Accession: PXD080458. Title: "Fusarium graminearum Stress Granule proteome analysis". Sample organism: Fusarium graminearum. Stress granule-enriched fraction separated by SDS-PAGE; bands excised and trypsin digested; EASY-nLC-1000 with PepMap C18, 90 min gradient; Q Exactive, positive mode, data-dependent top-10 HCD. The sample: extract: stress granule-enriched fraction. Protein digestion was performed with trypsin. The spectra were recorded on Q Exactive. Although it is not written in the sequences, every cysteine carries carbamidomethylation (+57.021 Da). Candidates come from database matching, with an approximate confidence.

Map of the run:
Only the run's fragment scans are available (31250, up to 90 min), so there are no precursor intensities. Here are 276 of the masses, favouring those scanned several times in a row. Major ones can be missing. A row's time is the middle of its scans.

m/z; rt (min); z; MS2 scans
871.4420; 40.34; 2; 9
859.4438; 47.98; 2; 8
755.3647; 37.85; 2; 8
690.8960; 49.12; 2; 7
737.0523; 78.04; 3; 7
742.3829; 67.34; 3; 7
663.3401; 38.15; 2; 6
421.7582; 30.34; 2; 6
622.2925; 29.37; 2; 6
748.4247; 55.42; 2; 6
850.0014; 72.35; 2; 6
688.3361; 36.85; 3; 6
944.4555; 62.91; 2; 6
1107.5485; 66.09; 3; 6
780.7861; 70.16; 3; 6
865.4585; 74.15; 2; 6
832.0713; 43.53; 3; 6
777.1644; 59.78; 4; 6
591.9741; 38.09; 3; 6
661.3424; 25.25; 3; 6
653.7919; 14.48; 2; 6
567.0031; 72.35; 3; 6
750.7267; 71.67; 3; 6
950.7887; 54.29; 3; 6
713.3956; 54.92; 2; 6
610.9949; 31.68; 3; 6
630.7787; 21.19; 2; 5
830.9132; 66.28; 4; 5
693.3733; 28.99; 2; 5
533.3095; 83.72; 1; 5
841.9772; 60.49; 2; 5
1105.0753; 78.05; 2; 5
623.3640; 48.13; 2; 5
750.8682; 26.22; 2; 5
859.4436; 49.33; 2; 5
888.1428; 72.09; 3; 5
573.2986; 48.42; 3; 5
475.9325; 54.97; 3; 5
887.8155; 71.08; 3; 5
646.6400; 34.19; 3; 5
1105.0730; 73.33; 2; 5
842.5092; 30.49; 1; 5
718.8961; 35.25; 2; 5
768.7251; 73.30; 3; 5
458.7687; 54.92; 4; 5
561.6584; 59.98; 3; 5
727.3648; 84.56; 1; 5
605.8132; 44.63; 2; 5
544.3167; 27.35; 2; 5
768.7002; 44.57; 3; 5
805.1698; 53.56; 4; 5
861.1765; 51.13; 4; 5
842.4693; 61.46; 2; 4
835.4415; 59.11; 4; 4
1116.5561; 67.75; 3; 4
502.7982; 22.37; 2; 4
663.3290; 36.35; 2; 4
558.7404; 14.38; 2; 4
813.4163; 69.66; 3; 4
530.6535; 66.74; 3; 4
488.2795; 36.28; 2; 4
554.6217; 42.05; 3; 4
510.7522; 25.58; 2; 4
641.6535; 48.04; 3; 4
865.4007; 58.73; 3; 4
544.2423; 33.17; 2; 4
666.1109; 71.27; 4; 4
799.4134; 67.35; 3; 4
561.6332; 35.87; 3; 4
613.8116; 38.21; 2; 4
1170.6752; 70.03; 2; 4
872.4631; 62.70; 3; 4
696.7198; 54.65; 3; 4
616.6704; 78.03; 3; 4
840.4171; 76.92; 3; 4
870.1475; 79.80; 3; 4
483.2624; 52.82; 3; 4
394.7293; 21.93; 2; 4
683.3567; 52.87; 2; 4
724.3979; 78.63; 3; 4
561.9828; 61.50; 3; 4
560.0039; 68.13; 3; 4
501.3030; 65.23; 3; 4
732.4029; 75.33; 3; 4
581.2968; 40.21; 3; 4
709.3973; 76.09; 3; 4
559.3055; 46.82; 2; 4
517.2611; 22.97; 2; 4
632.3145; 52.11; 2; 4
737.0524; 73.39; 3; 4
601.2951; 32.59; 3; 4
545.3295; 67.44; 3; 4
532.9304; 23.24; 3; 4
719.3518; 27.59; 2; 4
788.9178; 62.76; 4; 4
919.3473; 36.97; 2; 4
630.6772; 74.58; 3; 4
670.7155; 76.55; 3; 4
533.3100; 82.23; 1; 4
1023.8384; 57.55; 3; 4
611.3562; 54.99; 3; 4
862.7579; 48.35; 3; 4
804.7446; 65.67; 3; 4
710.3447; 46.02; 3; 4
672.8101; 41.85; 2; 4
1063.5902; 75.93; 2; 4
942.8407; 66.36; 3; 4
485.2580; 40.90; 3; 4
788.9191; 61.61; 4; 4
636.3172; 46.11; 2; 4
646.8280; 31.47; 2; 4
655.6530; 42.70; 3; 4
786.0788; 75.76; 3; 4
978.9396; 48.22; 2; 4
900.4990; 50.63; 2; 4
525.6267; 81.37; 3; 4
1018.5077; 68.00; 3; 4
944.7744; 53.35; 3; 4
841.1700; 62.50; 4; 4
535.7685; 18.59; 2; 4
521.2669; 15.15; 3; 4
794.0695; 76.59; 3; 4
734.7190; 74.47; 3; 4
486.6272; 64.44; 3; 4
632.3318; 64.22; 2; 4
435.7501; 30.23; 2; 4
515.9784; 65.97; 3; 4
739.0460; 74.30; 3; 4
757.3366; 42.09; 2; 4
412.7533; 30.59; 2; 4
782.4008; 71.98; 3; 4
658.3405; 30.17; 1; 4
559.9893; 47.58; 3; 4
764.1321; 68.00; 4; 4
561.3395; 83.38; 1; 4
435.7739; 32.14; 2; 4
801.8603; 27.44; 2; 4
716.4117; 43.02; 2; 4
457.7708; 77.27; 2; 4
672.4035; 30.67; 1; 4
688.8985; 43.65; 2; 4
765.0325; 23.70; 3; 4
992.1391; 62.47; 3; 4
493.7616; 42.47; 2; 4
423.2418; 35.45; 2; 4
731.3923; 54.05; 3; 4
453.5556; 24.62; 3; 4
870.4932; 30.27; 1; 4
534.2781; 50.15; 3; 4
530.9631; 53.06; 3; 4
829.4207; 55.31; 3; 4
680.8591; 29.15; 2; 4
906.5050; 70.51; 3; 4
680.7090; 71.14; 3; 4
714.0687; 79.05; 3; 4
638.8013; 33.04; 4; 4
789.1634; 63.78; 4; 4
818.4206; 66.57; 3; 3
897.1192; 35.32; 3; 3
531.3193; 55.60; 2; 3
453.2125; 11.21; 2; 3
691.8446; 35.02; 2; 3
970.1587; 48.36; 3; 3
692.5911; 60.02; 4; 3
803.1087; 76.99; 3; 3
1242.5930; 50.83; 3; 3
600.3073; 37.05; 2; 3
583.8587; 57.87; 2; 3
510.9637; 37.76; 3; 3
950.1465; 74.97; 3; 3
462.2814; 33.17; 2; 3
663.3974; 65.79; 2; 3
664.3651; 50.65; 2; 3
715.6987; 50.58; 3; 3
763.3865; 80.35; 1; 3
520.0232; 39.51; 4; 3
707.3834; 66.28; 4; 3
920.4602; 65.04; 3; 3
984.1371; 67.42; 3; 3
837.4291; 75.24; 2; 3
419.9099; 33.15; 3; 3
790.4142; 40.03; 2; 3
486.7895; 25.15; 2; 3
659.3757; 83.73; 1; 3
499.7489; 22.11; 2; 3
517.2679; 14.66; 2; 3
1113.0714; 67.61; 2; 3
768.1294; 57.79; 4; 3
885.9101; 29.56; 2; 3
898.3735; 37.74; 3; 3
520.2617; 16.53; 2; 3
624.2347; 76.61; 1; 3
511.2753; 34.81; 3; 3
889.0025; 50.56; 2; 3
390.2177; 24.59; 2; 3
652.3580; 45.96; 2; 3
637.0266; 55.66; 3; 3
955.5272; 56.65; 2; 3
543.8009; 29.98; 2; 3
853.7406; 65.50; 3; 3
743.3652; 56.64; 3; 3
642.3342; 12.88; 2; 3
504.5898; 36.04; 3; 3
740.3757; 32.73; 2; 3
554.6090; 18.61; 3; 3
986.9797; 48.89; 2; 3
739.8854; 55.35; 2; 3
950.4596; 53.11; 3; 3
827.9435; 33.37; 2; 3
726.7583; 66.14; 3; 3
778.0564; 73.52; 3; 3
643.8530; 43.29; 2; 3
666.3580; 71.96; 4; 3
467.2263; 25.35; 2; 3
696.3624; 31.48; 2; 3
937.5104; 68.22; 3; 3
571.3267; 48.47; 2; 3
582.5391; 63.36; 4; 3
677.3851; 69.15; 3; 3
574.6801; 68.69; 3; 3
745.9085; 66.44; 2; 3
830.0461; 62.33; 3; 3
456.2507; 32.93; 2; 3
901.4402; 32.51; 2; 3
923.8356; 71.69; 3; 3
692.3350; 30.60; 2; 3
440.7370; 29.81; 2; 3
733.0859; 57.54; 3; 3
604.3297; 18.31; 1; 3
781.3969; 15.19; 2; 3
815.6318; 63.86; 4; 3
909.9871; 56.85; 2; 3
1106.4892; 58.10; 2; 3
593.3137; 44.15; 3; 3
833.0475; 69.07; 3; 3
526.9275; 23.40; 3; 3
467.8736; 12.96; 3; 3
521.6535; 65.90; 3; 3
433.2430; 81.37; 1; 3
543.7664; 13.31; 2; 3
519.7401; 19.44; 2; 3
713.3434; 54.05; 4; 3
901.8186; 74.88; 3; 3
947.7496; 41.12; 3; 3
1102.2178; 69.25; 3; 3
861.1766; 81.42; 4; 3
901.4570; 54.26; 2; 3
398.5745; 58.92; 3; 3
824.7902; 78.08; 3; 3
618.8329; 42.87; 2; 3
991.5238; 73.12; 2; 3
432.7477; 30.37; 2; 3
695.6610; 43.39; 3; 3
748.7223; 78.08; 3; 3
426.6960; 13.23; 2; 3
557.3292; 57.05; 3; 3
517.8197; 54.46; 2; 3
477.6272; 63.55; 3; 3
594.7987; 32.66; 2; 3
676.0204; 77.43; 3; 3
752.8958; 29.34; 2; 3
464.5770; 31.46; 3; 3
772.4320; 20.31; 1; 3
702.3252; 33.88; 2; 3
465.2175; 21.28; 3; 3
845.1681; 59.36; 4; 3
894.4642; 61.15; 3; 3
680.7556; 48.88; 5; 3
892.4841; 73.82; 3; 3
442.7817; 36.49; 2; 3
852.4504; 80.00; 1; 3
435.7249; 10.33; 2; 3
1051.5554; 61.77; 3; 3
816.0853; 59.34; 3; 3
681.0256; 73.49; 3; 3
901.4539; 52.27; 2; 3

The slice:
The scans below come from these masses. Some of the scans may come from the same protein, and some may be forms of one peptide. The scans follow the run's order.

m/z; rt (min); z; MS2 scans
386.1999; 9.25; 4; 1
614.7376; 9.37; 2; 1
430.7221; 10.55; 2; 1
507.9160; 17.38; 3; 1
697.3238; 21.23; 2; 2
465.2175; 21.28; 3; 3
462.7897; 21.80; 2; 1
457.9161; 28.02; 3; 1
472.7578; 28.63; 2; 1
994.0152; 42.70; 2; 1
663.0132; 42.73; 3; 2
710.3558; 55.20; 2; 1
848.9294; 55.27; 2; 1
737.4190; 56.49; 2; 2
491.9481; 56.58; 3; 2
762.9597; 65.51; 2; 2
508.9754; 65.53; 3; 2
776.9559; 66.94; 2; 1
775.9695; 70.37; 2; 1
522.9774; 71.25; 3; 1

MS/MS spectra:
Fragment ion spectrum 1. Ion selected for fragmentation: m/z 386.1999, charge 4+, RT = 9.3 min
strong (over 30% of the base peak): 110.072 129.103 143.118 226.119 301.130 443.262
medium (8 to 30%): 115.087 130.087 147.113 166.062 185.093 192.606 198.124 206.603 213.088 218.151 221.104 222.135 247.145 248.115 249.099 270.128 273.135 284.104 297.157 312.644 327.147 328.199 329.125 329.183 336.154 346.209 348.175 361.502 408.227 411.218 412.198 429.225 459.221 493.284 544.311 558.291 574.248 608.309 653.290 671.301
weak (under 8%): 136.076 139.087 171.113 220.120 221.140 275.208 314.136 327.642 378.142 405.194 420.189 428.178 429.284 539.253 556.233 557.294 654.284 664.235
Possible sequences:
1. KYHPDTNKDPQAK (99%)
From: DnaJ homolog 1, mitochondrial (FUG_LOCUS350226, A0A2H3FD43, Gibberella zeae)
Matched peaks: {"y1": 147.11, "y2": 218.15, "y3": 346.21, "y4": 443.26, "y4(2+)": 222.14, "y5": 558.29, "b3": 429.23, "y1-18": 129.10, "y1-17": 130.09, "y3-18": 328.20, "y3-17": 329.18, "b3-18": 411.22, "b3-17": 412.20, "b3-17(2+)": 206.60, "b5-17(2+)": 312.64, "b7-17(2+)": 420.19, "internal PQA": 297.16, "internal PDT": 314.14, "internal PDTN": 428.18, "internal DTNK": 459.22, "internal PDTNKD": 671.30, "Imm-H": 110.07, "Imm-Y": 136.08}

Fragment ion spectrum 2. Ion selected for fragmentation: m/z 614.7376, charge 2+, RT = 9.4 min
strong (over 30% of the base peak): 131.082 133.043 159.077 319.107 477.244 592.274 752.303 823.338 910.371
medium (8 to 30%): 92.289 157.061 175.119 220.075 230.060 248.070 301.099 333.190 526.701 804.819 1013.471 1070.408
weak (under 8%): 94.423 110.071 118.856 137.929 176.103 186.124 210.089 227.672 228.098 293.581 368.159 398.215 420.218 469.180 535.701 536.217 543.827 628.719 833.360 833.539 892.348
Possible sequences:
1. SACSACDGSGTR (99%)
From: DnaJ homolog 1, mitochondrial (FUG_LOCUS350226, A0A2H3FD43, Gibberella zeae)
Matched peaks: {"y1": 175.12, "y3": 333.19, "y4": 420.22, "y5": 477.24, "y6": 592.27, "y7": 752.30, "y8": 823.34, "y9": 910.37, "y10": 1070.41, "y10(2+)": 535.70, "b2": 159.08, "b3": 319.11, "y9-18": 892.35, "y10-18(2+)": 526.70, "b3-18": 301.10, "a2": 131.08, "internal CS-28": 220.08, "internal CS-18": 230.06, "internal CS": 248.07, "Imm-C(cam)": 133.04}

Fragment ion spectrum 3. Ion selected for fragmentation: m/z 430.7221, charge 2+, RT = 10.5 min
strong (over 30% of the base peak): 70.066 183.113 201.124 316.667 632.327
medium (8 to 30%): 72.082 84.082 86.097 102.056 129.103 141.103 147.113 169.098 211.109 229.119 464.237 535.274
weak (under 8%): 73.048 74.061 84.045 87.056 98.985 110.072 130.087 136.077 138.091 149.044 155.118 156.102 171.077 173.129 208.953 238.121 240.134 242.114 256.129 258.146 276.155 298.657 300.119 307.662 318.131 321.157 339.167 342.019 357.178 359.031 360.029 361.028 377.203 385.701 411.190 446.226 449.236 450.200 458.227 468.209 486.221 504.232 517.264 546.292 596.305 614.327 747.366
Possible sequences:
1. EVPASTEK (99%)
From: 60S ribosomal protein L6 (FUG_LOCUS257870, A0A2H3GA00, Gibberella zeae)
Matched peaks: {"y1": 147.11, "y2": 276.16, "y3": 377.20, "y4": 464.24, "y5": 535.27, "y6": 632.33, "y6(2+)": 316.67, "b2": 229.12, "y1-18": 129.10, "y1-17": 130.09, "y2-18": 258.15, "y4-18": 446.23, "y5-18": 517.26, "y6-18(2+)": 307.66, "b2-18": 211.11, "a1": 102.06, "a2": 201.12, "internal PA-28": 141.10, "internal PA": 169.10, "internal PAS-18": 238.12, "internal PAS": 256.13, "internal STE-18": 300.12, "internal STE": 318.13, "internal PAST": 357.18, "internal PASTE": 486.22, "Imm-P": 70.07, "Imm-V": 72.08, "Imm-T": 74.06, "Imm-E-18": 84.05, "Imm-K-17": 84.08}

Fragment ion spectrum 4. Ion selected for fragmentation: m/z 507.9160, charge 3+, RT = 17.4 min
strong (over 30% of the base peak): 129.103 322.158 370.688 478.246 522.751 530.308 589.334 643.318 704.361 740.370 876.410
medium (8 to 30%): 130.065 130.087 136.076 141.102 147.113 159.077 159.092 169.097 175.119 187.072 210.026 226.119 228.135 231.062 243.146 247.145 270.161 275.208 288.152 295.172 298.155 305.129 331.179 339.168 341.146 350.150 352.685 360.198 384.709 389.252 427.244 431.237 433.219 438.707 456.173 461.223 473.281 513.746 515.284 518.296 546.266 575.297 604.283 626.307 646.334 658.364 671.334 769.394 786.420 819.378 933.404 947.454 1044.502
Possible sequences:
1. KWYPAGDDAENKK (99%)
From: 60S ribosomal protein L6 (FUG_LOCUS257870, A0A2H3GA00, Gibberella zeae)
Matched peaks: {"y1": 147.11, "y2": 275.21, "y3": 389.25, "y4": 518.30, "y5": 589.33, "y5(2+)": 295.17, "y6": 704.36, "y6(2+)": 352.69, "y7": 819.38, "y8": 876.41, "y8(2+)": 438.71, "y9": 947.45, "y10": 1044.50, "y10(2+)": 522.75, "y11(2+)": 604.28, "b3": 478.25, "b4": 575.30, "b4(2+)": 288.15, "b5": 646.33, "b8": 933.40, "y1-18": 129.10, "y1-17": 130.09, "y10-18(2+)": 513.75, "b2-17": 298.16, "b3-17": 461.22, "internal PAG": 226.12, "internal PAGD": 341.15, "internal PAGDD": 456.17, "Imm-Y": 136.08, "Imm-W": 159.09}

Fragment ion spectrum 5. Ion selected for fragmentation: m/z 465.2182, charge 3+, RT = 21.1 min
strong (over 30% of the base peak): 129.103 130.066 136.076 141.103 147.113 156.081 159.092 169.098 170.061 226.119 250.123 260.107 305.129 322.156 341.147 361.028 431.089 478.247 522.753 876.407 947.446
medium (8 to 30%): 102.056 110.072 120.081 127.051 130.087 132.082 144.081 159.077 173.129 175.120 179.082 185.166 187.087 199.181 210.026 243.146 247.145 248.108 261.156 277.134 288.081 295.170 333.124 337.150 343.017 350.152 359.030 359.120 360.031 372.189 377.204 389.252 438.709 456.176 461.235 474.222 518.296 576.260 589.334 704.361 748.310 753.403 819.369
Relative to scan 4, the neutral mass is about 128.09 Da lighter. The peaks in common include that scan's y4, y5, y5(2+), y6, y8, y8(2+), y9 and y10(2+). Moved by the same mass: scan 4's b3 to 350.15 (b2 here).
Possible sequences:
1. WYPAGDDAENKK (98%)
From: 60S ribosomal protein L6 (FUG_LOCUS257870, A0A2H3GA00, Gibberella zeae)
Matched peaks: {"y1": 147.11, "y3": 389.25, "y4": 518.30, "y5": 589.33, "y5(2+)": 295.17, "y6": 704.36, "y8": 876.41, "y8(2+)": 438.71, "y9": 947.45, "y9(2+)": 474.22, "y10(2+)": 522.75, "b2": 350.15, "y1-18": 129.10, "y1-17": 130.09, "a2": 322.16, "internal PAG": 226.12, "internal GDD": 288.08, "internal PAGD": 341.15, "internal AGDD": 359.12, "internal ENK": 372.19, "internal PAGDD": 456.18, "Imm-E": 102.06, "Imm-Y": 136.08, "Imm-W": 159.09}

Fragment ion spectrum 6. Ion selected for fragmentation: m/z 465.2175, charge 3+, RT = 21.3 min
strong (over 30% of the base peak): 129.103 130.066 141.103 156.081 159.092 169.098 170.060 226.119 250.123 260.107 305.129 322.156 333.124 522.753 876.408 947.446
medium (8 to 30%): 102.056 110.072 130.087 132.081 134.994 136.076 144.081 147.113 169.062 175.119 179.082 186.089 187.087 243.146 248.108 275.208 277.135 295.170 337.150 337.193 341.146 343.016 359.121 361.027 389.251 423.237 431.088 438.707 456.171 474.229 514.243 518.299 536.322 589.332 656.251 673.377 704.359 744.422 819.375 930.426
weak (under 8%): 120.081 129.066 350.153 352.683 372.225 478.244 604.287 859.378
Same precursor as scan 5 and at about the same time. Shared peaks include scan 5's y5, y5(2+), y6, y8, y8(2+), y9, y9(2+) and y10(2+).
Possible sequences:
1. WYPAGDDAENKK (99%)
From: 60S ribosomal protein L6 (FUG_LOCUS257870, A0A2H3GA00, Gibberella zeae)
Matched peaks: {"y1": 147.11, "y2": 275.21, "y3": 389.25, "y4": 518.30, "y5": 589.33, "y5(2+)": 295.17, "y6": 704.36, "y6(2+)": 352.68, "y8": 876.41, "y8(2+)": 438.71, "y9": 947.45, "y9(2+)": 474.23, "y10(2+)": 522.75, "y11(2+)": 604.29, "b2": 350.15, "y1-18": 129.10, "y1-17": 130.09, "y3-17": 372.23, "y8-17": 859.38, "y9-17": 930.43, "y10-17(2+)": 514.24, "a2": 322.16, "internal PAG": 226.12, "internal PAGD": 341.15, "internal AGDD": 359.12, "internal PAGDD": 456.17, "Imm-E": 102.06, "Imm-Y": 136.08, "Imm-W": 159.09}

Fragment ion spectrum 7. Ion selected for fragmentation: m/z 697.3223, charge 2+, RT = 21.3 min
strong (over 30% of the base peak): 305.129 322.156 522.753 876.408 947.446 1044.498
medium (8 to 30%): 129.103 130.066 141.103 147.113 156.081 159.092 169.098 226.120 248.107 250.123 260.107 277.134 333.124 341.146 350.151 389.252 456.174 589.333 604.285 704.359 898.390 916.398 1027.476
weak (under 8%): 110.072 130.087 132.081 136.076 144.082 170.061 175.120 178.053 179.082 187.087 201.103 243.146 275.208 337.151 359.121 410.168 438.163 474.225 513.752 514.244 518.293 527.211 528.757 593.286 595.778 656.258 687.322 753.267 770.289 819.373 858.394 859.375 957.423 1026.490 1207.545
The same neutral mass as scan 6, in a different charge state and at about the same time. Recurring here: scan 6's y4, y5, y6, y8, y9, y9(2+), y10(2+) and y11(2+).
Possible sequences:
1. WYPAGDDAENKK (99%)
From: 60S ribosomal protein L6 (FUG_LOCUS257870, A0A2H3GA00, Gibberella zeae)
Matched peaks: {"y1": 147.11, "y2": 275.21, "y3": 389.25, "y4": 518.29, "y5": 589.33, "y6": 704.36, "y8": 876.41, "y9": 947.45, "y9(2+)": 474.23, "y10": 1044.50, "y10(2+)": 522.75, "y11(2+)": 604.29, "b2": 350.15, "y1-18": 129.10, "y1-17": 130.09, "y8-18": 858.39, "y8-17": 859.38, "y10-18": 1026.49, "y10-17": 1027.48, "y10-18(2+)": 513.75, "y10-17(2+)": 514.24, "a2": 322.16, "internal PA-28": 141.10, "internal PA": 169.10, "internal PAG": 226.12, "internal NK": 243.15, "internal PAGD": 341.15, "internal AGDD": 359.12, "internal PAGDD": 456.17, "internal PAGDDA": 527.21, "Imm-Y": 136.08, "Imm-W": 159.09}

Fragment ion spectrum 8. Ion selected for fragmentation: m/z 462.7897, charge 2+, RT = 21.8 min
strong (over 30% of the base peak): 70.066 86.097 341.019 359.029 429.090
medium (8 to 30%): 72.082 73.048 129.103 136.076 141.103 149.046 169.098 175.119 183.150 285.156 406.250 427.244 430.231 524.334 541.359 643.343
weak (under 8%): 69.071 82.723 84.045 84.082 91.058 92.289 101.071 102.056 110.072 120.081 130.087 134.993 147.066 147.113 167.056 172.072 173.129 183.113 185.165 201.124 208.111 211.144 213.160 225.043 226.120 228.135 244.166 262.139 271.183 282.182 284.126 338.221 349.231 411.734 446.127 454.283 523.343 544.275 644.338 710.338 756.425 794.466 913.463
Possible sequences:
1. INGVPLRR (70%)
From: 60S ribosomal protein L6 (FUG_LOCUS257870, A0A2H3GA00, Gibberella zeae), if the peptide is right
Matched peaks: {"y1": 175.12, "y4": 541.36, "y4(2+)": 271.18, "y6(2+)": 349.23, "y7(2+)": 406.25, "b2": 228.14, "b3": 285.16, "y4-17": 524.33, "y7-17": 794.47, "precursor-17(2+)": 454.28, "Imm-P": 70.07, "Imm-V": 72.08, "Imm-L/I": 86.10}
Looks chimeric with: APIVNPADK/2 at m/z 462.76, with y1 147.11, b2 169.10, y2 262.14, b3 282.18, y4 430.23, y5 544.28, y6 643.34, y7 756.43

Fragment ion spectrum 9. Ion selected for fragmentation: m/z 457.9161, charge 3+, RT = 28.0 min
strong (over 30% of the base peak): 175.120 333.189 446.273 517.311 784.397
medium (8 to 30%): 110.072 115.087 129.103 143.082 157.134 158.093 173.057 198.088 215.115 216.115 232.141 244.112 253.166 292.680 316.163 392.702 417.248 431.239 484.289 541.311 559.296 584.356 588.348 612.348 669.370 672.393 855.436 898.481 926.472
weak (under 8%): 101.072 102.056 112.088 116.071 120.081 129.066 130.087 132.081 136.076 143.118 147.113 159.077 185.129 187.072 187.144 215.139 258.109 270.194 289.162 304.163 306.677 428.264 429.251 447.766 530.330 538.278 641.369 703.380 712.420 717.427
Possible sequences:
1. LRVDGAGDAALTGR (99%)
From: DnaJ homolog 1, mitochondrial (FUG_LOCUS350226, A0A2H3FD43, Gibberella zeae)
Matched peaks: {"y1": 175.12, "y2": 232.14, "y3": 333.19, "y4": 446.27, "y5": 517.31, "y6": 588.35, "y7": 703.38, "b2": 270.19, "b4": 484.29, "b5": 541.31, "b6": 612.35, "b6(2+)": 306.68, "b7": 669.37, "b8": 784.40, "b8(2+)": 392.70, "b9": 855.44, "b10": 926.47, "y1-17": 158.09, "y2-17": 215.12, "y3-17": 316.16, "y4-18": 428.26, "y4-17": 429.25, "b2-17": 253.17, "a6": 584.36, "a10": 898.48, "internal GA-28": 101.07, "internal AA-28": 115.09, "internal GA": 129.07, "internal AA": 143.08, "internal AL-28": 157.13, "internal TG": 159.08, "internal DG": 173.06, "internal AL": 185.13, "internal DA": 187.07, "internal LT-28": 187.14, "internal LT": 215.14, "internal DAA": 258.11, "Imm-R-17": 112.09}

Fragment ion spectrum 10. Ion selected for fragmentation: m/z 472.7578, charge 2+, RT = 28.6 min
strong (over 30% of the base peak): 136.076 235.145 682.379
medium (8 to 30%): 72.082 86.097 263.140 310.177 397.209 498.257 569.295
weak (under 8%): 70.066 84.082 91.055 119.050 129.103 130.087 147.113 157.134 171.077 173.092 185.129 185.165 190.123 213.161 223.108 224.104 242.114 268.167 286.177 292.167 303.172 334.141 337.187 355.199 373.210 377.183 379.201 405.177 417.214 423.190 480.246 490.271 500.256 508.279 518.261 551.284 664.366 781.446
Possible sequences:
1. YVIATSYK (99%)
From: 60S ribosomal protein L6 (FUG_LOCUS257870, A0A2H3GA00, Gibberella zeae)
Matched peaks: {"y1": 147.11, "y2": 310.18, "y3": 397.21, "y4": 498.26, "y5": 569.30, "y6": 682.38, "y7": 781.45, "b2": 263.14, "y1-18": 129.10, "y1-17": 130.09, "y2-18": 292.17, "y3-18": 379.20, "y4-18": 480.25, "y5-18": 551.28, "y6-18": 664.37, "a2": 235.15, "internal IA-28": 157.13, "internal AT": 173.09, "internal IA": 185.13, "internal VI-28": 185.17, "internal VI": 213.16, "internal IAT-18": 268.17, "internal IAT": 286.18, "internal IATS": 373.21, "internal ATSY": 423.19, "Imm-V": 72.08, "Imm-K-17": 84.08, "Imm-L/I": 86.10, "Imm-Y": 136.08}

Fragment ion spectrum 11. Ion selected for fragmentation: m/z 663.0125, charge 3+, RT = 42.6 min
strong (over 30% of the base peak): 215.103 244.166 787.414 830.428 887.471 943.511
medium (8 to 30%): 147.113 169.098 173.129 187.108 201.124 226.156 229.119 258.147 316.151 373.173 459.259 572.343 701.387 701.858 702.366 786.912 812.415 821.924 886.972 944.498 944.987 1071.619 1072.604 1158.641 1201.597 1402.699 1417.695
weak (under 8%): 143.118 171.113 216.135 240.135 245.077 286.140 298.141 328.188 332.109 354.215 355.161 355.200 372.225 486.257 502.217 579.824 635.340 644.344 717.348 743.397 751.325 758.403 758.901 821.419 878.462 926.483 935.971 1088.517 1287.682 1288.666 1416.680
Possible sequences:
1. VDISGLDESKIEEISQPK (99%)
From: 60S ribosomal protein L6 (FUG_LOCUS257870, A0A2H3GA00, Gibberella zeae)
Matched peaks: {"y1": 147.11, "y2": 244.17, "y3": 372.23, "y4": 459.26, "y5": 572.34, "y6": 701.39, "y7": 830.43, "y8": 943.51, "y9": 1071.62, "y10": 1158.64, "y10(2+)": 579.82, "y11": 1287.68, "y11(2+)": 644.34, "y12": 1402.70, "y12(2+)": 701.86, "y13(2+)": 758.40, "y14(2+)": 786.91, "y16(2+)": 886.97, "b2": 215.10, "b3": 328.19, "y2-18": 226.16, "y3-18": 354.22, "y3-17": 355.20, "y7-18": 812.42, "y8-17": 926.48, "y11-18(2+)": 635.34, "y15-18(2+)": 821.42, "y16-17(2+)": 878.46, "y17-17(2+)": 935.97, "a2": 187.11, "internal GL-28": 143.12, "internal GL": 171.11, "internal IS-28": 173.13, "internal IS": 201.12, "internal SK": 216.14, "internal DI": 229.12, "internal ISG-18": 240.14, "internal DE": 245.08, "internal ISG": 258.15, "internal GLD": 286.14, "internal DIS-18": 298.14, "internal DIS": 316.15, "internal DES": 332.11, "internal DISG": 373.17, "y12(2+) isotope": 702.37, "y13(2+) isotope": 758.90, "y14(2+) isotope": 787.41, "y15-18(2+) isotope": 821.92, "y16(2+) isotope": 887.47}

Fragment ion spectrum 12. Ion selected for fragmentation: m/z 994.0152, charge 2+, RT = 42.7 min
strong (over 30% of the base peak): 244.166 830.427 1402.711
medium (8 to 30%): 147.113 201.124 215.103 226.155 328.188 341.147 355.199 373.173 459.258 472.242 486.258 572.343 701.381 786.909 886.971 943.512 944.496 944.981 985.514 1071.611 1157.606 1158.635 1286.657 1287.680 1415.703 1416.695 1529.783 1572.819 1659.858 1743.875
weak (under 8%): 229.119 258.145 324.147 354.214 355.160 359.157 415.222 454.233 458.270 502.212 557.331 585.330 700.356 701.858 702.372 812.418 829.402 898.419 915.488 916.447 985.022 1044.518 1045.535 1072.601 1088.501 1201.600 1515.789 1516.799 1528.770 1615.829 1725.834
The same neutral mass as scan 11, in a different charge state and at about the same time. Shared peaks include that scan's y8, y9, y10, y11, y12, y12(2+), y14(2+) and y16(2+).
Possible sequences:
1. VDISGLDESKIEEISQPK (99%)
From: 60S ribosomal protein L6 (FUG_LOCUS257870, A0A2H3GA00, Gibberella zeae)
Matched peaks: {"y1": 147.11, "y2": 244.17, "y4": 459.26, "y5": 572.34, "y6": 701.38, "y7": 830.43, "y8": 943.51, "y9": 1071.61, "y10": 1158.64, "y11": 1287.68, "y12": 1402.71, "y12(2+)": 701.86, "y13": 1515.79, "y14": 1572.82, "y14(2+)": 786.91, "y15": 1659.86, "y16(2+)": 886.97, "y17(2+)": 944.50, "b2": 215.10, "b3": 328.19, "b4": 415.22, "b5": 472.24, "b6": 585.33, "b7": 700.36, "b8": 829.40, "b10": 1044.52, "b11": 1157.61, "b12": 1286.66, "b13": 1415.70, "b14": 1528.77, "b15": 1615.83, "b16": 1743.88, "y2-18": 226.16, "y3-18": 354.21, "y3-17": 355.20, "y7-18": 812.42, "b5-18": 454.23, "b9-18": 898.42, "b16-18": 1725.83, "a6": 557.33, "precursor-18(2+)": 985.02, "precursor-17(2+)": 985.51, "internal IS": 201.12, "internal DI": 229.12, "internal ISG": 258.15, "internal DISG": 373.17, "b13 isotope": 1416.70, "y13 isotope": 1516.80, "b14 isotope": 1529.78}

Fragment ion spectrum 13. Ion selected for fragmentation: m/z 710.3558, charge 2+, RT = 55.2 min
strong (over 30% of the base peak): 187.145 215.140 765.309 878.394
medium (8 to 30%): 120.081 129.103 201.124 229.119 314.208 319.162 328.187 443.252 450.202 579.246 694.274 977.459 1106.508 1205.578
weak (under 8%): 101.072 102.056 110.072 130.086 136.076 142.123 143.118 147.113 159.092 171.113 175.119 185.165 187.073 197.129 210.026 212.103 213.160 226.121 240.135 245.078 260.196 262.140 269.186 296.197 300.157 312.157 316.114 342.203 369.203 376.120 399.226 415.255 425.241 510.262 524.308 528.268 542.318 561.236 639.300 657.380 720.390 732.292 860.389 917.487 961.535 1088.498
Possible sequences:
1. TIVEVLADEMGDK (99%)
From: DnaJ homolog 1, mitochondrial (FUG_LOCUS350226, A0A2H3FD43, Gibberella zeae)
Matched peaks: {"y1": 147.11, "y2": 262.14, "y3": 319.16, "y4": 450.20, "y5": 579.25, "y6": 694.27, "y7": 765.31, "y8": 878.39, "y9": 977.46, "y10": 1106.51, "y11": 1205.58, "b2": 215.14, "b3": 314.21, "b4": 443.25, "b5": 542.32, "y1-18": 129.10, "y1-17": 130.09, "y5-18": 561.24, "y8-18": 860.39, "y10-18": 1088.50, "b2-18": 197.13, "b3-18": 296.20, "b4-18": 425.24, "b5-18": 524.31, "a2": 187.15, "a4": 415.26, "internal IV-28": 185.17, "internal AD": 187.07, "internal VE-28": 201.12, "internal IV": 213.16, "internal VE": 229.12, "internal DE": 245.08, "internal LAD": 300.16, "internal ADE": 316.11, "internal VEV": 328.19, "internal IVE": 342.20, "internal DEM": 376.12, "internal VLAD": 399.23, "Imm-E": 102.06}

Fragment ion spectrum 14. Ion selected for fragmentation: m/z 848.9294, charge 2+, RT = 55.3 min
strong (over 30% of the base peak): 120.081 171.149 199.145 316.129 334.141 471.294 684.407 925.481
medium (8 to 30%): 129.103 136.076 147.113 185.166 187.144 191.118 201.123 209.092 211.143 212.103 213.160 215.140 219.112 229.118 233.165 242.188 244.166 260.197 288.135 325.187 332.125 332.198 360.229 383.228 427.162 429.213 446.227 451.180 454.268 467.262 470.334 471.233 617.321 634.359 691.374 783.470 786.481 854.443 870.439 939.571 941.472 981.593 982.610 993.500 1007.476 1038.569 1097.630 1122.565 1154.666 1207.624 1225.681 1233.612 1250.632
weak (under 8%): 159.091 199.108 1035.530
Possible sequences:
1. FADIQSAYEILSDPK (85%)
From: DnaJ homolog 1, mitochondrial (FUG_LOCUS350226, A0A2H3FD43, Gibberella zeae)
Matched peaks: {"y1": 147.11, "y2": 244.17, "y4": 446.23, "y9": 1035.53, "y10": 1122.57, "y11": 1250.63, "b2": 219.11, "b3": 334.14, "y1-18": 129.10, "b3-18": 316.13, "b4-18": 429.21, "b11-18": 1233.61, "a2": 191.12, "internal SAYE": 451.18, "Imm-F": 120.08, "Imm-Y": 136.08}

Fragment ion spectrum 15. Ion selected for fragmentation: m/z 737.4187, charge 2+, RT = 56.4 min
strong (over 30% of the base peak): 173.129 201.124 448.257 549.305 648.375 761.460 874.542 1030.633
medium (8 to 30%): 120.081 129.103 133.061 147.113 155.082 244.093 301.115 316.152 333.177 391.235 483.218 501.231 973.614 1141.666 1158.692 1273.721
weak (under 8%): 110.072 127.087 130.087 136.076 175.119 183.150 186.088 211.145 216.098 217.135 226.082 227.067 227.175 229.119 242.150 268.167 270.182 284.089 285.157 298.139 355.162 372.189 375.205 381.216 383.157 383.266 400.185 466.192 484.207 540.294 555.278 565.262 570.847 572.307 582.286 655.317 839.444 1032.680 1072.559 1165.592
Possible sequences:
1. SLDQGVLLVTGPFK (99%)
From: 60S ribosomal protein L6 (FUG_LOCUS257870, A0A2H3GA00, Gibberella zeae)
Matched peaks: {"y1": 147.11, "y3": 391.24, "y4": 448.26, "y5": 549.31, "y6": 648.38, "y7": 761.46, "y8": 874.54, "y9": 973.61, "y10": 1030.63, "y11": 1158.69, "y12": 1273.72, "b2": 201.12, "b3": 316.15, "b5": 501.23, "y1-18": 129.10, "y1-17": 130.09, "y11-17": 1141.67, "y11-18(2+)": 570.85, "b3-18": 298.14, "b5-18": 483.22, "b5-17": 484.21, "b6-18": 582.29, "a2": 173.13, "internal GP-28": 127.09, "internal GP": 155.08, "internal QG": 186.09, "internal DQ-28": 216.10, "internal LL": 227.18, "internal LD": 229.12, "internal DQ": 244.09, "internal GVL": 270.18, "internal QGV": 285.16, "internal DQG": 301.12, "internal GVLL": 383.27, "internal DQGV": 400.19, "Imm-F": 120.08}

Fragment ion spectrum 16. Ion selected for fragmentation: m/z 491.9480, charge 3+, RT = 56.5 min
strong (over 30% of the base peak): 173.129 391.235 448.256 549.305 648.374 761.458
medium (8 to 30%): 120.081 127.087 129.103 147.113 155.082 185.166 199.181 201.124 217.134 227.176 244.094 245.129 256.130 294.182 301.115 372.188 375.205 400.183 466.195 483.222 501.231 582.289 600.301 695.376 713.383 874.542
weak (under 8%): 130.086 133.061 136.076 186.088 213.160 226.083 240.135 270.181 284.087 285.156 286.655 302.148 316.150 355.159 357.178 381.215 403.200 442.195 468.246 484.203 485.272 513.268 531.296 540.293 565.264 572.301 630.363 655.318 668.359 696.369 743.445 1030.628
Same neutral mass as scan 15, in a different charge state and at about the same time. The peaks in common include that scan's y1, y3, y4, y5, y6, y7, y8 and y10.
Possible sequences:
1. SLDQGVLLVTGPFK (99%)
From: 60S ribosomal protein L6 (FUG_LOCUS257870, A0A2H3GA00, Gibberella zeae)
Matched peaks: {"y1": 147.11, "y2": 294.18, "y3": 391.24, "y4": 448.26, "y5": 549.31, "y6": 648.37, "y7": 761.46, "y8": 874.54, "y10": 1030.63, "b2": 201.12, "b3": 316.15, "b5": 501.23, "b6": 600.30, "b7": 713.38, "y1-18": 129.10, "y1-17": 130.09, "y5-18": 531.30, "y6-18": 630.36, "y7-18": 743.45, "b5-18": 483.22, "b5-17": 484.20, "b6-18": 582.29, "b7-18": 695.38, "a2": 173.13, "a6": 572.30, "internal GP-28": 127.09, "internal GP": 155.08, "internal VL-28": 185.17, "internal QG": 186.09, "internal LL-28": 199.18, "internal VL": 213.16, "internal PF-28": 217.13, "internal LL": 227.18, "internal DQ": 244.09, "internal PF": 245.13, "internal TGP": 256.13, "internal GVL": 270.18, "internal QGV": 285.16, "internal DQG": 301.12, "internal GPF": 302.15, "internal LDQ": 357.18, "internal DQGV": 400.18, "internal TGPF": 403.20, "Imm-F": 120.08}

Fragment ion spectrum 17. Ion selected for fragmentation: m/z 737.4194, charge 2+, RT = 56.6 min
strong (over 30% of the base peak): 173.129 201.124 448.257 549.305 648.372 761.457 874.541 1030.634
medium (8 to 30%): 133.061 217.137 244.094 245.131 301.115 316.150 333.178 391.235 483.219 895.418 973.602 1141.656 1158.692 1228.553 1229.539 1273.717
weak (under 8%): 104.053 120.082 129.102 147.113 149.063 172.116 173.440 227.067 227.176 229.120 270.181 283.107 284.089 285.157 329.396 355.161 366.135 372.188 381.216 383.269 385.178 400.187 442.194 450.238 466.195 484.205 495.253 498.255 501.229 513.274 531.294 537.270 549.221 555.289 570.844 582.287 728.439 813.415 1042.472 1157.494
The same precursor as scan 15 and at about the same time. Shared peaks include scan 15's y5, y6, y7, y8, y9, y10, y11 and y12.
Possible sequences:
1. SLDQGVLLVTGPFK (99%)
From: 60S ribosomal protein L6 (FUG_LOCUS257870, A0A2H3GA00, Gibberella zeae)
Matched peaks: {"y1": 147.11, "y3": 391.24, "y4": 448.26, "y5": 549.31, "y6": 648.37, "y7": 761.46, "y8": 874.54, "y9": 973.60, "y10": 1030.63, "y11": 1158.69, "y12": 1273.72, "b2": 201.12, "b3": 316.15, "b5": 501.23, "y1-18": 129.10, "y5-18": 531.29, "y11-17": 1141.66, "y11-18(2+)": 570.84, "b5-18": 483.22, "b5-17": 484.21, "b6-18": 582.29, "a2": 173.13, "internal LL": 227.18, "internal LD": 229.12, "internal DQ": 244.09, "internal PF": 245.13, "internal GVL": 270.18, "internal QGV": 285.16, "internal DQG": 301.12, "internal DQGV": 400.19, "Imm-F": 120.08}

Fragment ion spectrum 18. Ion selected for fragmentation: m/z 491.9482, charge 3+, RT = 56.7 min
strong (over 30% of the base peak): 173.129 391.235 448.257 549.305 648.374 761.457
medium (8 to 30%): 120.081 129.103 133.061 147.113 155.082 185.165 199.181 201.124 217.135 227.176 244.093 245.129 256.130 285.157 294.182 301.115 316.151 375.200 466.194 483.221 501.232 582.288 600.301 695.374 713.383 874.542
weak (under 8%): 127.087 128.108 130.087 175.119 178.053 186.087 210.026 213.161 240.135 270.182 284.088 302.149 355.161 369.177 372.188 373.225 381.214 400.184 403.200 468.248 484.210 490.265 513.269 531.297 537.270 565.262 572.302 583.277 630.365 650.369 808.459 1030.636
Same neutral mass as scan 15, at another charge and at about the same time. Recurring here: that scan's y1, y3, y4, y5, y6, y7, y8 and y10.
Possible sequences:
1. SLDQGVLLVTGPFK (99%)
From: 60S ribosomal protein L6 (FUG_LOCUS257870, A0A2H3GA00, Gibberella zeae)
Matched peaks: {"y1": 147.11, "y2": 294.18, "y3": 391.24, "y4": 448.26, "y5": 549.31, "y6": 648.37, "y7": 761.46, "y8": 874.54, "y10": 1030.64, "b2": 201.12, "b3": 316.15, "b5": 501.23, "b6": 600.30, "b7": 713.38, "y1-18": 129.10, "y1-17": 130.09, "y3-18": 373.23, "y5-18": 531.30, "y6-18": 630.37, "b5-18": 483.22, "b5-17": 484.21, "b6-18": 582.29, "b6-17": 583.28, "b7-18": 695.37, "b8-18": 808.46, "a2": 173.13, "a6": 572.30, "internal GP-28": 127.09, "internal GP": 155.08, "internal VL-28": 185.17, "internal QG": 186.09, "internal LL-28": 199.18, "internal VL": 213.16, "internal PF-28": 217.14, "internal LL": 227.18, "internal DQ": 244.09, "internal PF": 245.13, "internal TGP": 256.13, "internal GVL": 270.18, "internal QGV": 285.16, "internal DQG": 301.12, "internal GPF": 302.15, "internal DQGV": 400.18, "internal TGPF": 403.20, "Imm-F": 120.08}

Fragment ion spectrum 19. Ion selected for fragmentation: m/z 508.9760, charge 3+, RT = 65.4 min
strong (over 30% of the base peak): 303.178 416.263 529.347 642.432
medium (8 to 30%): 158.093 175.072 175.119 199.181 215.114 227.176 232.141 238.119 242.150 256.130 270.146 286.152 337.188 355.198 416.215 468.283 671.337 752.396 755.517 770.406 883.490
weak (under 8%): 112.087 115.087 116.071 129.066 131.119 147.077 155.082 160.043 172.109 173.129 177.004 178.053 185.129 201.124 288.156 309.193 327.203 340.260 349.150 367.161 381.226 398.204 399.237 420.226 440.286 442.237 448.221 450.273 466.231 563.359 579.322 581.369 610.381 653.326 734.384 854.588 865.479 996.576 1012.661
Possible sequences:
1. SSLQPGTVLILLAGR (99%)
From: 60S ribosomal protein L6 (FUG_LOCUS257870, A0A2H3GA00, Gibberella zeae)
Matched peaks: {"y1": 175.12, "y2": 232.14, "y3": 303.18, "y4": 416.26, "y5": 529.35, "y6": 642.43, "y7": 755.52, "y8": 854.59, "y10": 1012.66, "b2": 175.07, "b3": 288.16, "b4": 416.22, "b7": 671.34, "b8": 770.41, "b9": 883.49, "b10": 996.58, "y1-17": 158.09, "y2-17": 215.11, "y3-17": 286.15, "y4-17": 399.24, "y12-18(2+)": 610.38, "b3-18": 270.15, "b4-18": 398.20, "b7-18": 653.33, "b8-18": 752.40, "b9-18": 865.48, "a2": 147.08, "internal AG": 129.07, "internal PG": 155.08, "internal SL-28": 173.13, "internal LA": 185.13, "internal LI-28": 199.18, "internal SL": 201.12, "internal LI": 227.18, "internal PGT-18": 238.12, "internal LQ": 242.15, "internal PGT": 256.13, "internal LIL": 340.26, "internal PGTV": 355.20, "internal PGTVL": 468.28, "internal PGTVLI": 581.37, "Imm-R-17": 112.09}

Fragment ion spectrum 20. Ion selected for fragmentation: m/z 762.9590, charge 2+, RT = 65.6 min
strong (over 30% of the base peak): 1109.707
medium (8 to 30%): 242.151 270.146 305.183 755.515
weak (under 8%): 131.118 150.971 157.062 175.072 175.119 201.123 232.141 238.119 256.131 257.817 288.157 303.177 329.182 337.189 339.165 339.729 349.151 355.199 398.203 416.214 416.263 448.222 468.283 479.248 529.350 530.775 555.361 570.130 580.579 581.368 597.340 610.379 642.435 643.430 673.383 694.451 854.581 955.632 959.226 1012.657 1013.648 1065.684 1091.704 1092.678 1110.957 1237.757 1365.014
Same neutral mass as scan 19, at another charge and at about the same time. Shared peaks include that scan's y2, y3, y4, y5, y6, y7, y8 and y10.
Possible sequences:
1. SSLQPGTVLILLAGR (99%)
From: 60S ribosomal protein L6 (FUG_LOCUS257870, A0A2H3GA00, Gibberella zeae)
Matched peaks: {"y1": 175.12, "y2": 232.14, "y3": 303.18, "y4": 416.26, "y5": 529.35, "y6": 642.44, "y7": 755.52, "y8": 854.58, "y9": 955.63, "y10": 1012.66, "y11": 1109.71, "y11(2+)": 555.36, "y12": 1237.76, "b2": 175.07, "b3": 288.16, "b4": 416.21, "y11-18": 1091.70, "y11-17": 1092.68, "y12-18(2+)": 610.38, "b2-18": 157.06, "b3-18": 270.15, "b4-18": 398.20, "internal SL": 201.12, "internal PGT-18": 238.12, "internal LQ": 242.15, "internal PGT": 256.13, "internal SLQ": 329.18, "internal PGTV": 355.20, "internal PGTVL": 468.28, "internal PGTVLI": 581.37}

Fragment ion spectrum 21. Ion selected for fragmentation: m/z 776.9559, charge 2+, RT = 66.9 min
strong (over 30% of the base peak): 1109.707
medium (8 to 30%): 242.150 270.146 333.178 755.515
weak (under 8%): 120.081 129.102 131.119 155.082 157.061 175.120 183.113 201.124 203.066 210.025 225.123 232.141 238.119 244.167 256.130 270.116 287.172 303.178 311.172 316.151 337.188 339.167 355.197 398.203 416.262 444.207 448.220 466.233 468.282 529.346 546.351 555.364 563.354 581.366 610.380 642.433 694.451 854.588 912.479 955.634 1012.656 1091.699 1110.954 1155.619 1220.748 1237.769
Possible sequences:
1. S(+27.99)SLQPGTVLILLAGR (40%)
2. SS(+27.99)LQPGTVLILLAGR (40%)
3. (+27.99)-SSLQPGTVLILLAGR (5%)
The peaks do not settle the modification site.
From: 60S ribosomal protein L6 (FUG_LOCUS257870, A0A2H3GA00, Gibberella zeae)
Matched peaks (top candidate): {"y1": 175.12, "y2": 232.14, "y3": 303.18, "y4": 416.26, "y5": 529.35, "y6": 642.43, "y7": 755.52, "y8": 854.59, "y9": 955.63, "y10": 1012.66, "y11": 1109.71, "y11(2+)": 555.36, "y12": 1237.77, "b2": 203.07, "b3": 316.15, "b4": 444.21, "y11-18": 1091.70, "y11-18(2+)": 546.35, "y12-17": 1220.75, "y12-18(2+)": 610.38, "internal PG": 155.08, "internal SL-18": 183.11, "internal SL": 201.12, "internal PGT-18": 238.12, "internal LQ": 242.15, "internal PGT": 256.13, "internal PGTV": 355.20, "internal PGTVL": 468.28, "internal PGTVLI": 581.37}

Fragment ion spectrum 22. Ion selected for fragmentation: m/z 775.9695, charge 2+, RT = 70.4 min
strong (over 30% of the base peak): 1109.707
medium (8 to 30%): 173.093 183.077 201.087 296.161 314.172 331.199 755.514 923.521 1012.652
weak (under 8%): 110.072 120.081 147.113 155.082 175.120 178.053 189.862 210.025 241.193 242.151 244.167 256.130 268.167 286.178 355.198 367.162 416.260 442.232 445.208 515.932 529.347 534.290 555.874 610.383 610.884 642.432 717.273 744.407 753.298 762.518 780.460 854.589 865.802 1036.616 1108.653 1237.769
Compared with scan 19, this peptide measures about 26.02 Da heavier. Shared peaks include scan 19's y1, y4, y5, y6, y7, y8 and y10. Moved by the same mass: scan 19's b2 to 201.09, b3 to 314.17, b4 to 442.23.
Possible sequences:
1. (+26.02)-SSLQPGTVLILLAGR (90%)
From: 60S ribosomal protein L6 (FUG_LOCUS257870, A0A2H3GA00, Gibberella zeae)
Matched peaks: {"y1": 175.12, "y4": 416.26, "y5": 529.35, "y6": 642.43, "y7": 755.51, "y8": 854.59, "y10": 1012.65, "y11": 1109.71, "y12": 1237.77, "b2": 201.09, "b3": 314.17, "b4": 442.23, "y12-18(2+)": 610.38, "b2-18": 183.08, "b3-18": 296.16, "a2": 173.09, "a3": 286.18, "internal PG": 155.08, "internal LQ": 242.15, "internal PGT": 256.13, "internal PGTV": 355.20, "y12-18(2+) isotope": 610.88}

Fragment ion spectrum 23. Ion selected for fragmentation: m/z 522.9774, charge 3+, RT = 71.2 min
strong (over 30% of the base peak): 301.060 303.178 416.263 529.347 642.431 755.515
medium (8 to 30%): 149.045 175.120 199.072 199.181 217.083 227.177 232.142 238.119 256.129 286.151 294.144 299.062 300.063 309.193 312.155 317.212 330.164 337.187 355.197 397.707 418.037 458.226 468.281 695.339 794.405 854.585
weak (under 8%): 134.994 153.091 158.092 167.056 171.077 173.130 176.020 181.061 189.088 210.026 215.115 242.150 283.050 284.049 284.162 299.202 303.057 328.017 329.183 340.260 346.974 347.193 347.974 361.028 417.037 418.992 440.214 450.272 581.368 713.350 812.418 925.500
Relative to scan 19, this peptide measures about 42.00 Da heavier. Shared peaks include that scan's y1, y2, y3, y4, y5, y6, y7 and y8. Moved by the same mass: that scan's b2 to 217.08, b3 to 330.16, b4 to 458.23, b7 to 713.35, b8 to 812.42.
Possible sequences:
1. (+42.01)-SSLQPGTVLILLAGR (75%)
From: 60S ribosomal protein L6 (FUG_LOCUS257870, A0A2H3GA00, Gibberella zeae), if the peptide is right
Matched peaks: {"y1": 175.12, "y2": 232.14, "y3": 303.18, "y4": 416.26, "y5": 529.35, "y6": 642.43, "y7": 755.52, "y8": 854.59, "b2": 217.08, "b3": 330.16, "b4": 458.23, "b7": 713.35, "b8": 812.42, "b9": 925.50, "y1-17": 158.09, "y2-17": 215.12, "y3-17": 286.15, "b2-18": 199.07, "b3-18": 312.16, "b4-18": 440.21, "b7-18": 695.34, "b8-18": 794.41, "a2": 189.09, "internal LI-28": 199.18, "internal LI": 227.18, "internal PGT-18": 238.12, "internal LQ": 242.15, "internal PGT": 256.13, "internal SLQ": 329.18, "internal LIL": 340.26, "internal PGTV": 355.20, "internal PGTVL": 468.28, "internal PGTVLI": 581.37}

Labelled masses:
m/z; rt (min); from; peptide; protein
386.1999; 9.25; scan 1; KYHPDTNKDPQAK; DnaJ homolog 1, mitochondrial (A0A2H3FD43)
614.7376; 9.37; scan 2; SACSACDGSGTR; DnaJ homolog 1, mitochondrial (A0A2H3FD43)
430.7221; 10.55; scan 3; EVPASTEK; 60S ribosomal protein L6 (A0A2H3GA00)
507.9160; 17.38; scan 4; KWYPAGDDAENKK; 60S ribosomal protein L6 (A0A2H3GA00)
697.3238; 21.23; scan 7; WYPAGDDAENKK; 60S ribosomal protein L6 (A0A2H3GA00)
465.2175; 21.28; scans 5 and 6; WYPAGDDAENKK; 60S ribosomal protein L6 (A0A2H3GA00)
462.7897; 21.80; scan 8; INGVPLRR (uncertain); 60S ribosomal protein L6 (A0A2H3GA00), if the peptide is right
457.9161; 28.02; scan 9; LRVDGAGDAALTGR; DnaJ homolog 1, mitochondrial (A0A2H3FD43)
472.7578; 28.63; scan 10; YVIATSYK; 60S ribosomal protein L6 (A0A2H3GA00)
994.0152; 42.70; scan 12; VDISGLDESKIEEISQPK; 60S ribosomal protein L6 (A0A2H3GA00)
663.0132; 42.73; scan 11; VDISGLDESKIEEISQPK; 60S ribosomal protein L6 (A0A2H3GA00)
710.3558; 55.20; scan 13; TIVEVLADEMGDK; DnaJ homolog 1, mitochondrial (A0A2H3FD43)
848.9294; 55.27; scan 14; FADIQSAYEILSDPK; DnaJ homolog 1, mitochondrial (A0A2H3FD43)
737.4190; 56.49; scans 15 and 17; SLDQGVLLVTGPFK; 60S ribosomal protein L6 (A0A2H3GA00)
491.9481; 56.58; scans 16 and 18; SLDQGVLLVTGPFK; 60S ribosomal protein L6 (A0A2H3GA00)
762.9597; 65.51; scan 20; SSLQPGTVLILLAGR; 60S ribosomal protein L6 (A0A2H3GA00)
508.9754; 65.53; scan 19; SSLQPGTVLILLAGR; 60S ribosomal protein L6 (A0A2H3GA00)
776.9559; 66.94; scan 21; S(+27.99)SLQPGTVLILLAGR (site uncertain); 60S ribosomal protein L6 (A0A2H3GA00)
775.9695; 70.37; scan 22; (+26.02)-SSLQPGTVLILLAGR; 60S ribosomal protein L6 (A0A2H3GA00)
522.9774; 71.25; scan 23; (+42.01)-SSLQPGTVLILLAGR (uncertain); 60S ribosomal protein L6 (A0A2H3GA00), if the peptide is right

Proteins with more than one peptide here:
- Scans 1, 2, 9, 13 and 14: 5 peptides of DnaJ homolog 1, mitochondrial (FUG_LOCUS350226, A0A2H3FD43, Gibberella zeae). These scans cover residues 96-108, 111-125, 259-270, 329-342 and 452-464 of its 526 residues.
- Scans 3, 4, 5, 6, 7, 10, 11, 12, 15, 16, 17, 18, 19, 20, 21 and 22: 7 peptides of 60S ribosomal protein L6 (FUG_LOCUS257870, A0A2H3GA00, Gibberella zeae). These scans cover residues 16-23, 26-38, 50-64, 75-88 and 101-126 of its 200 residues. Scans 8 and 23 may belong here too.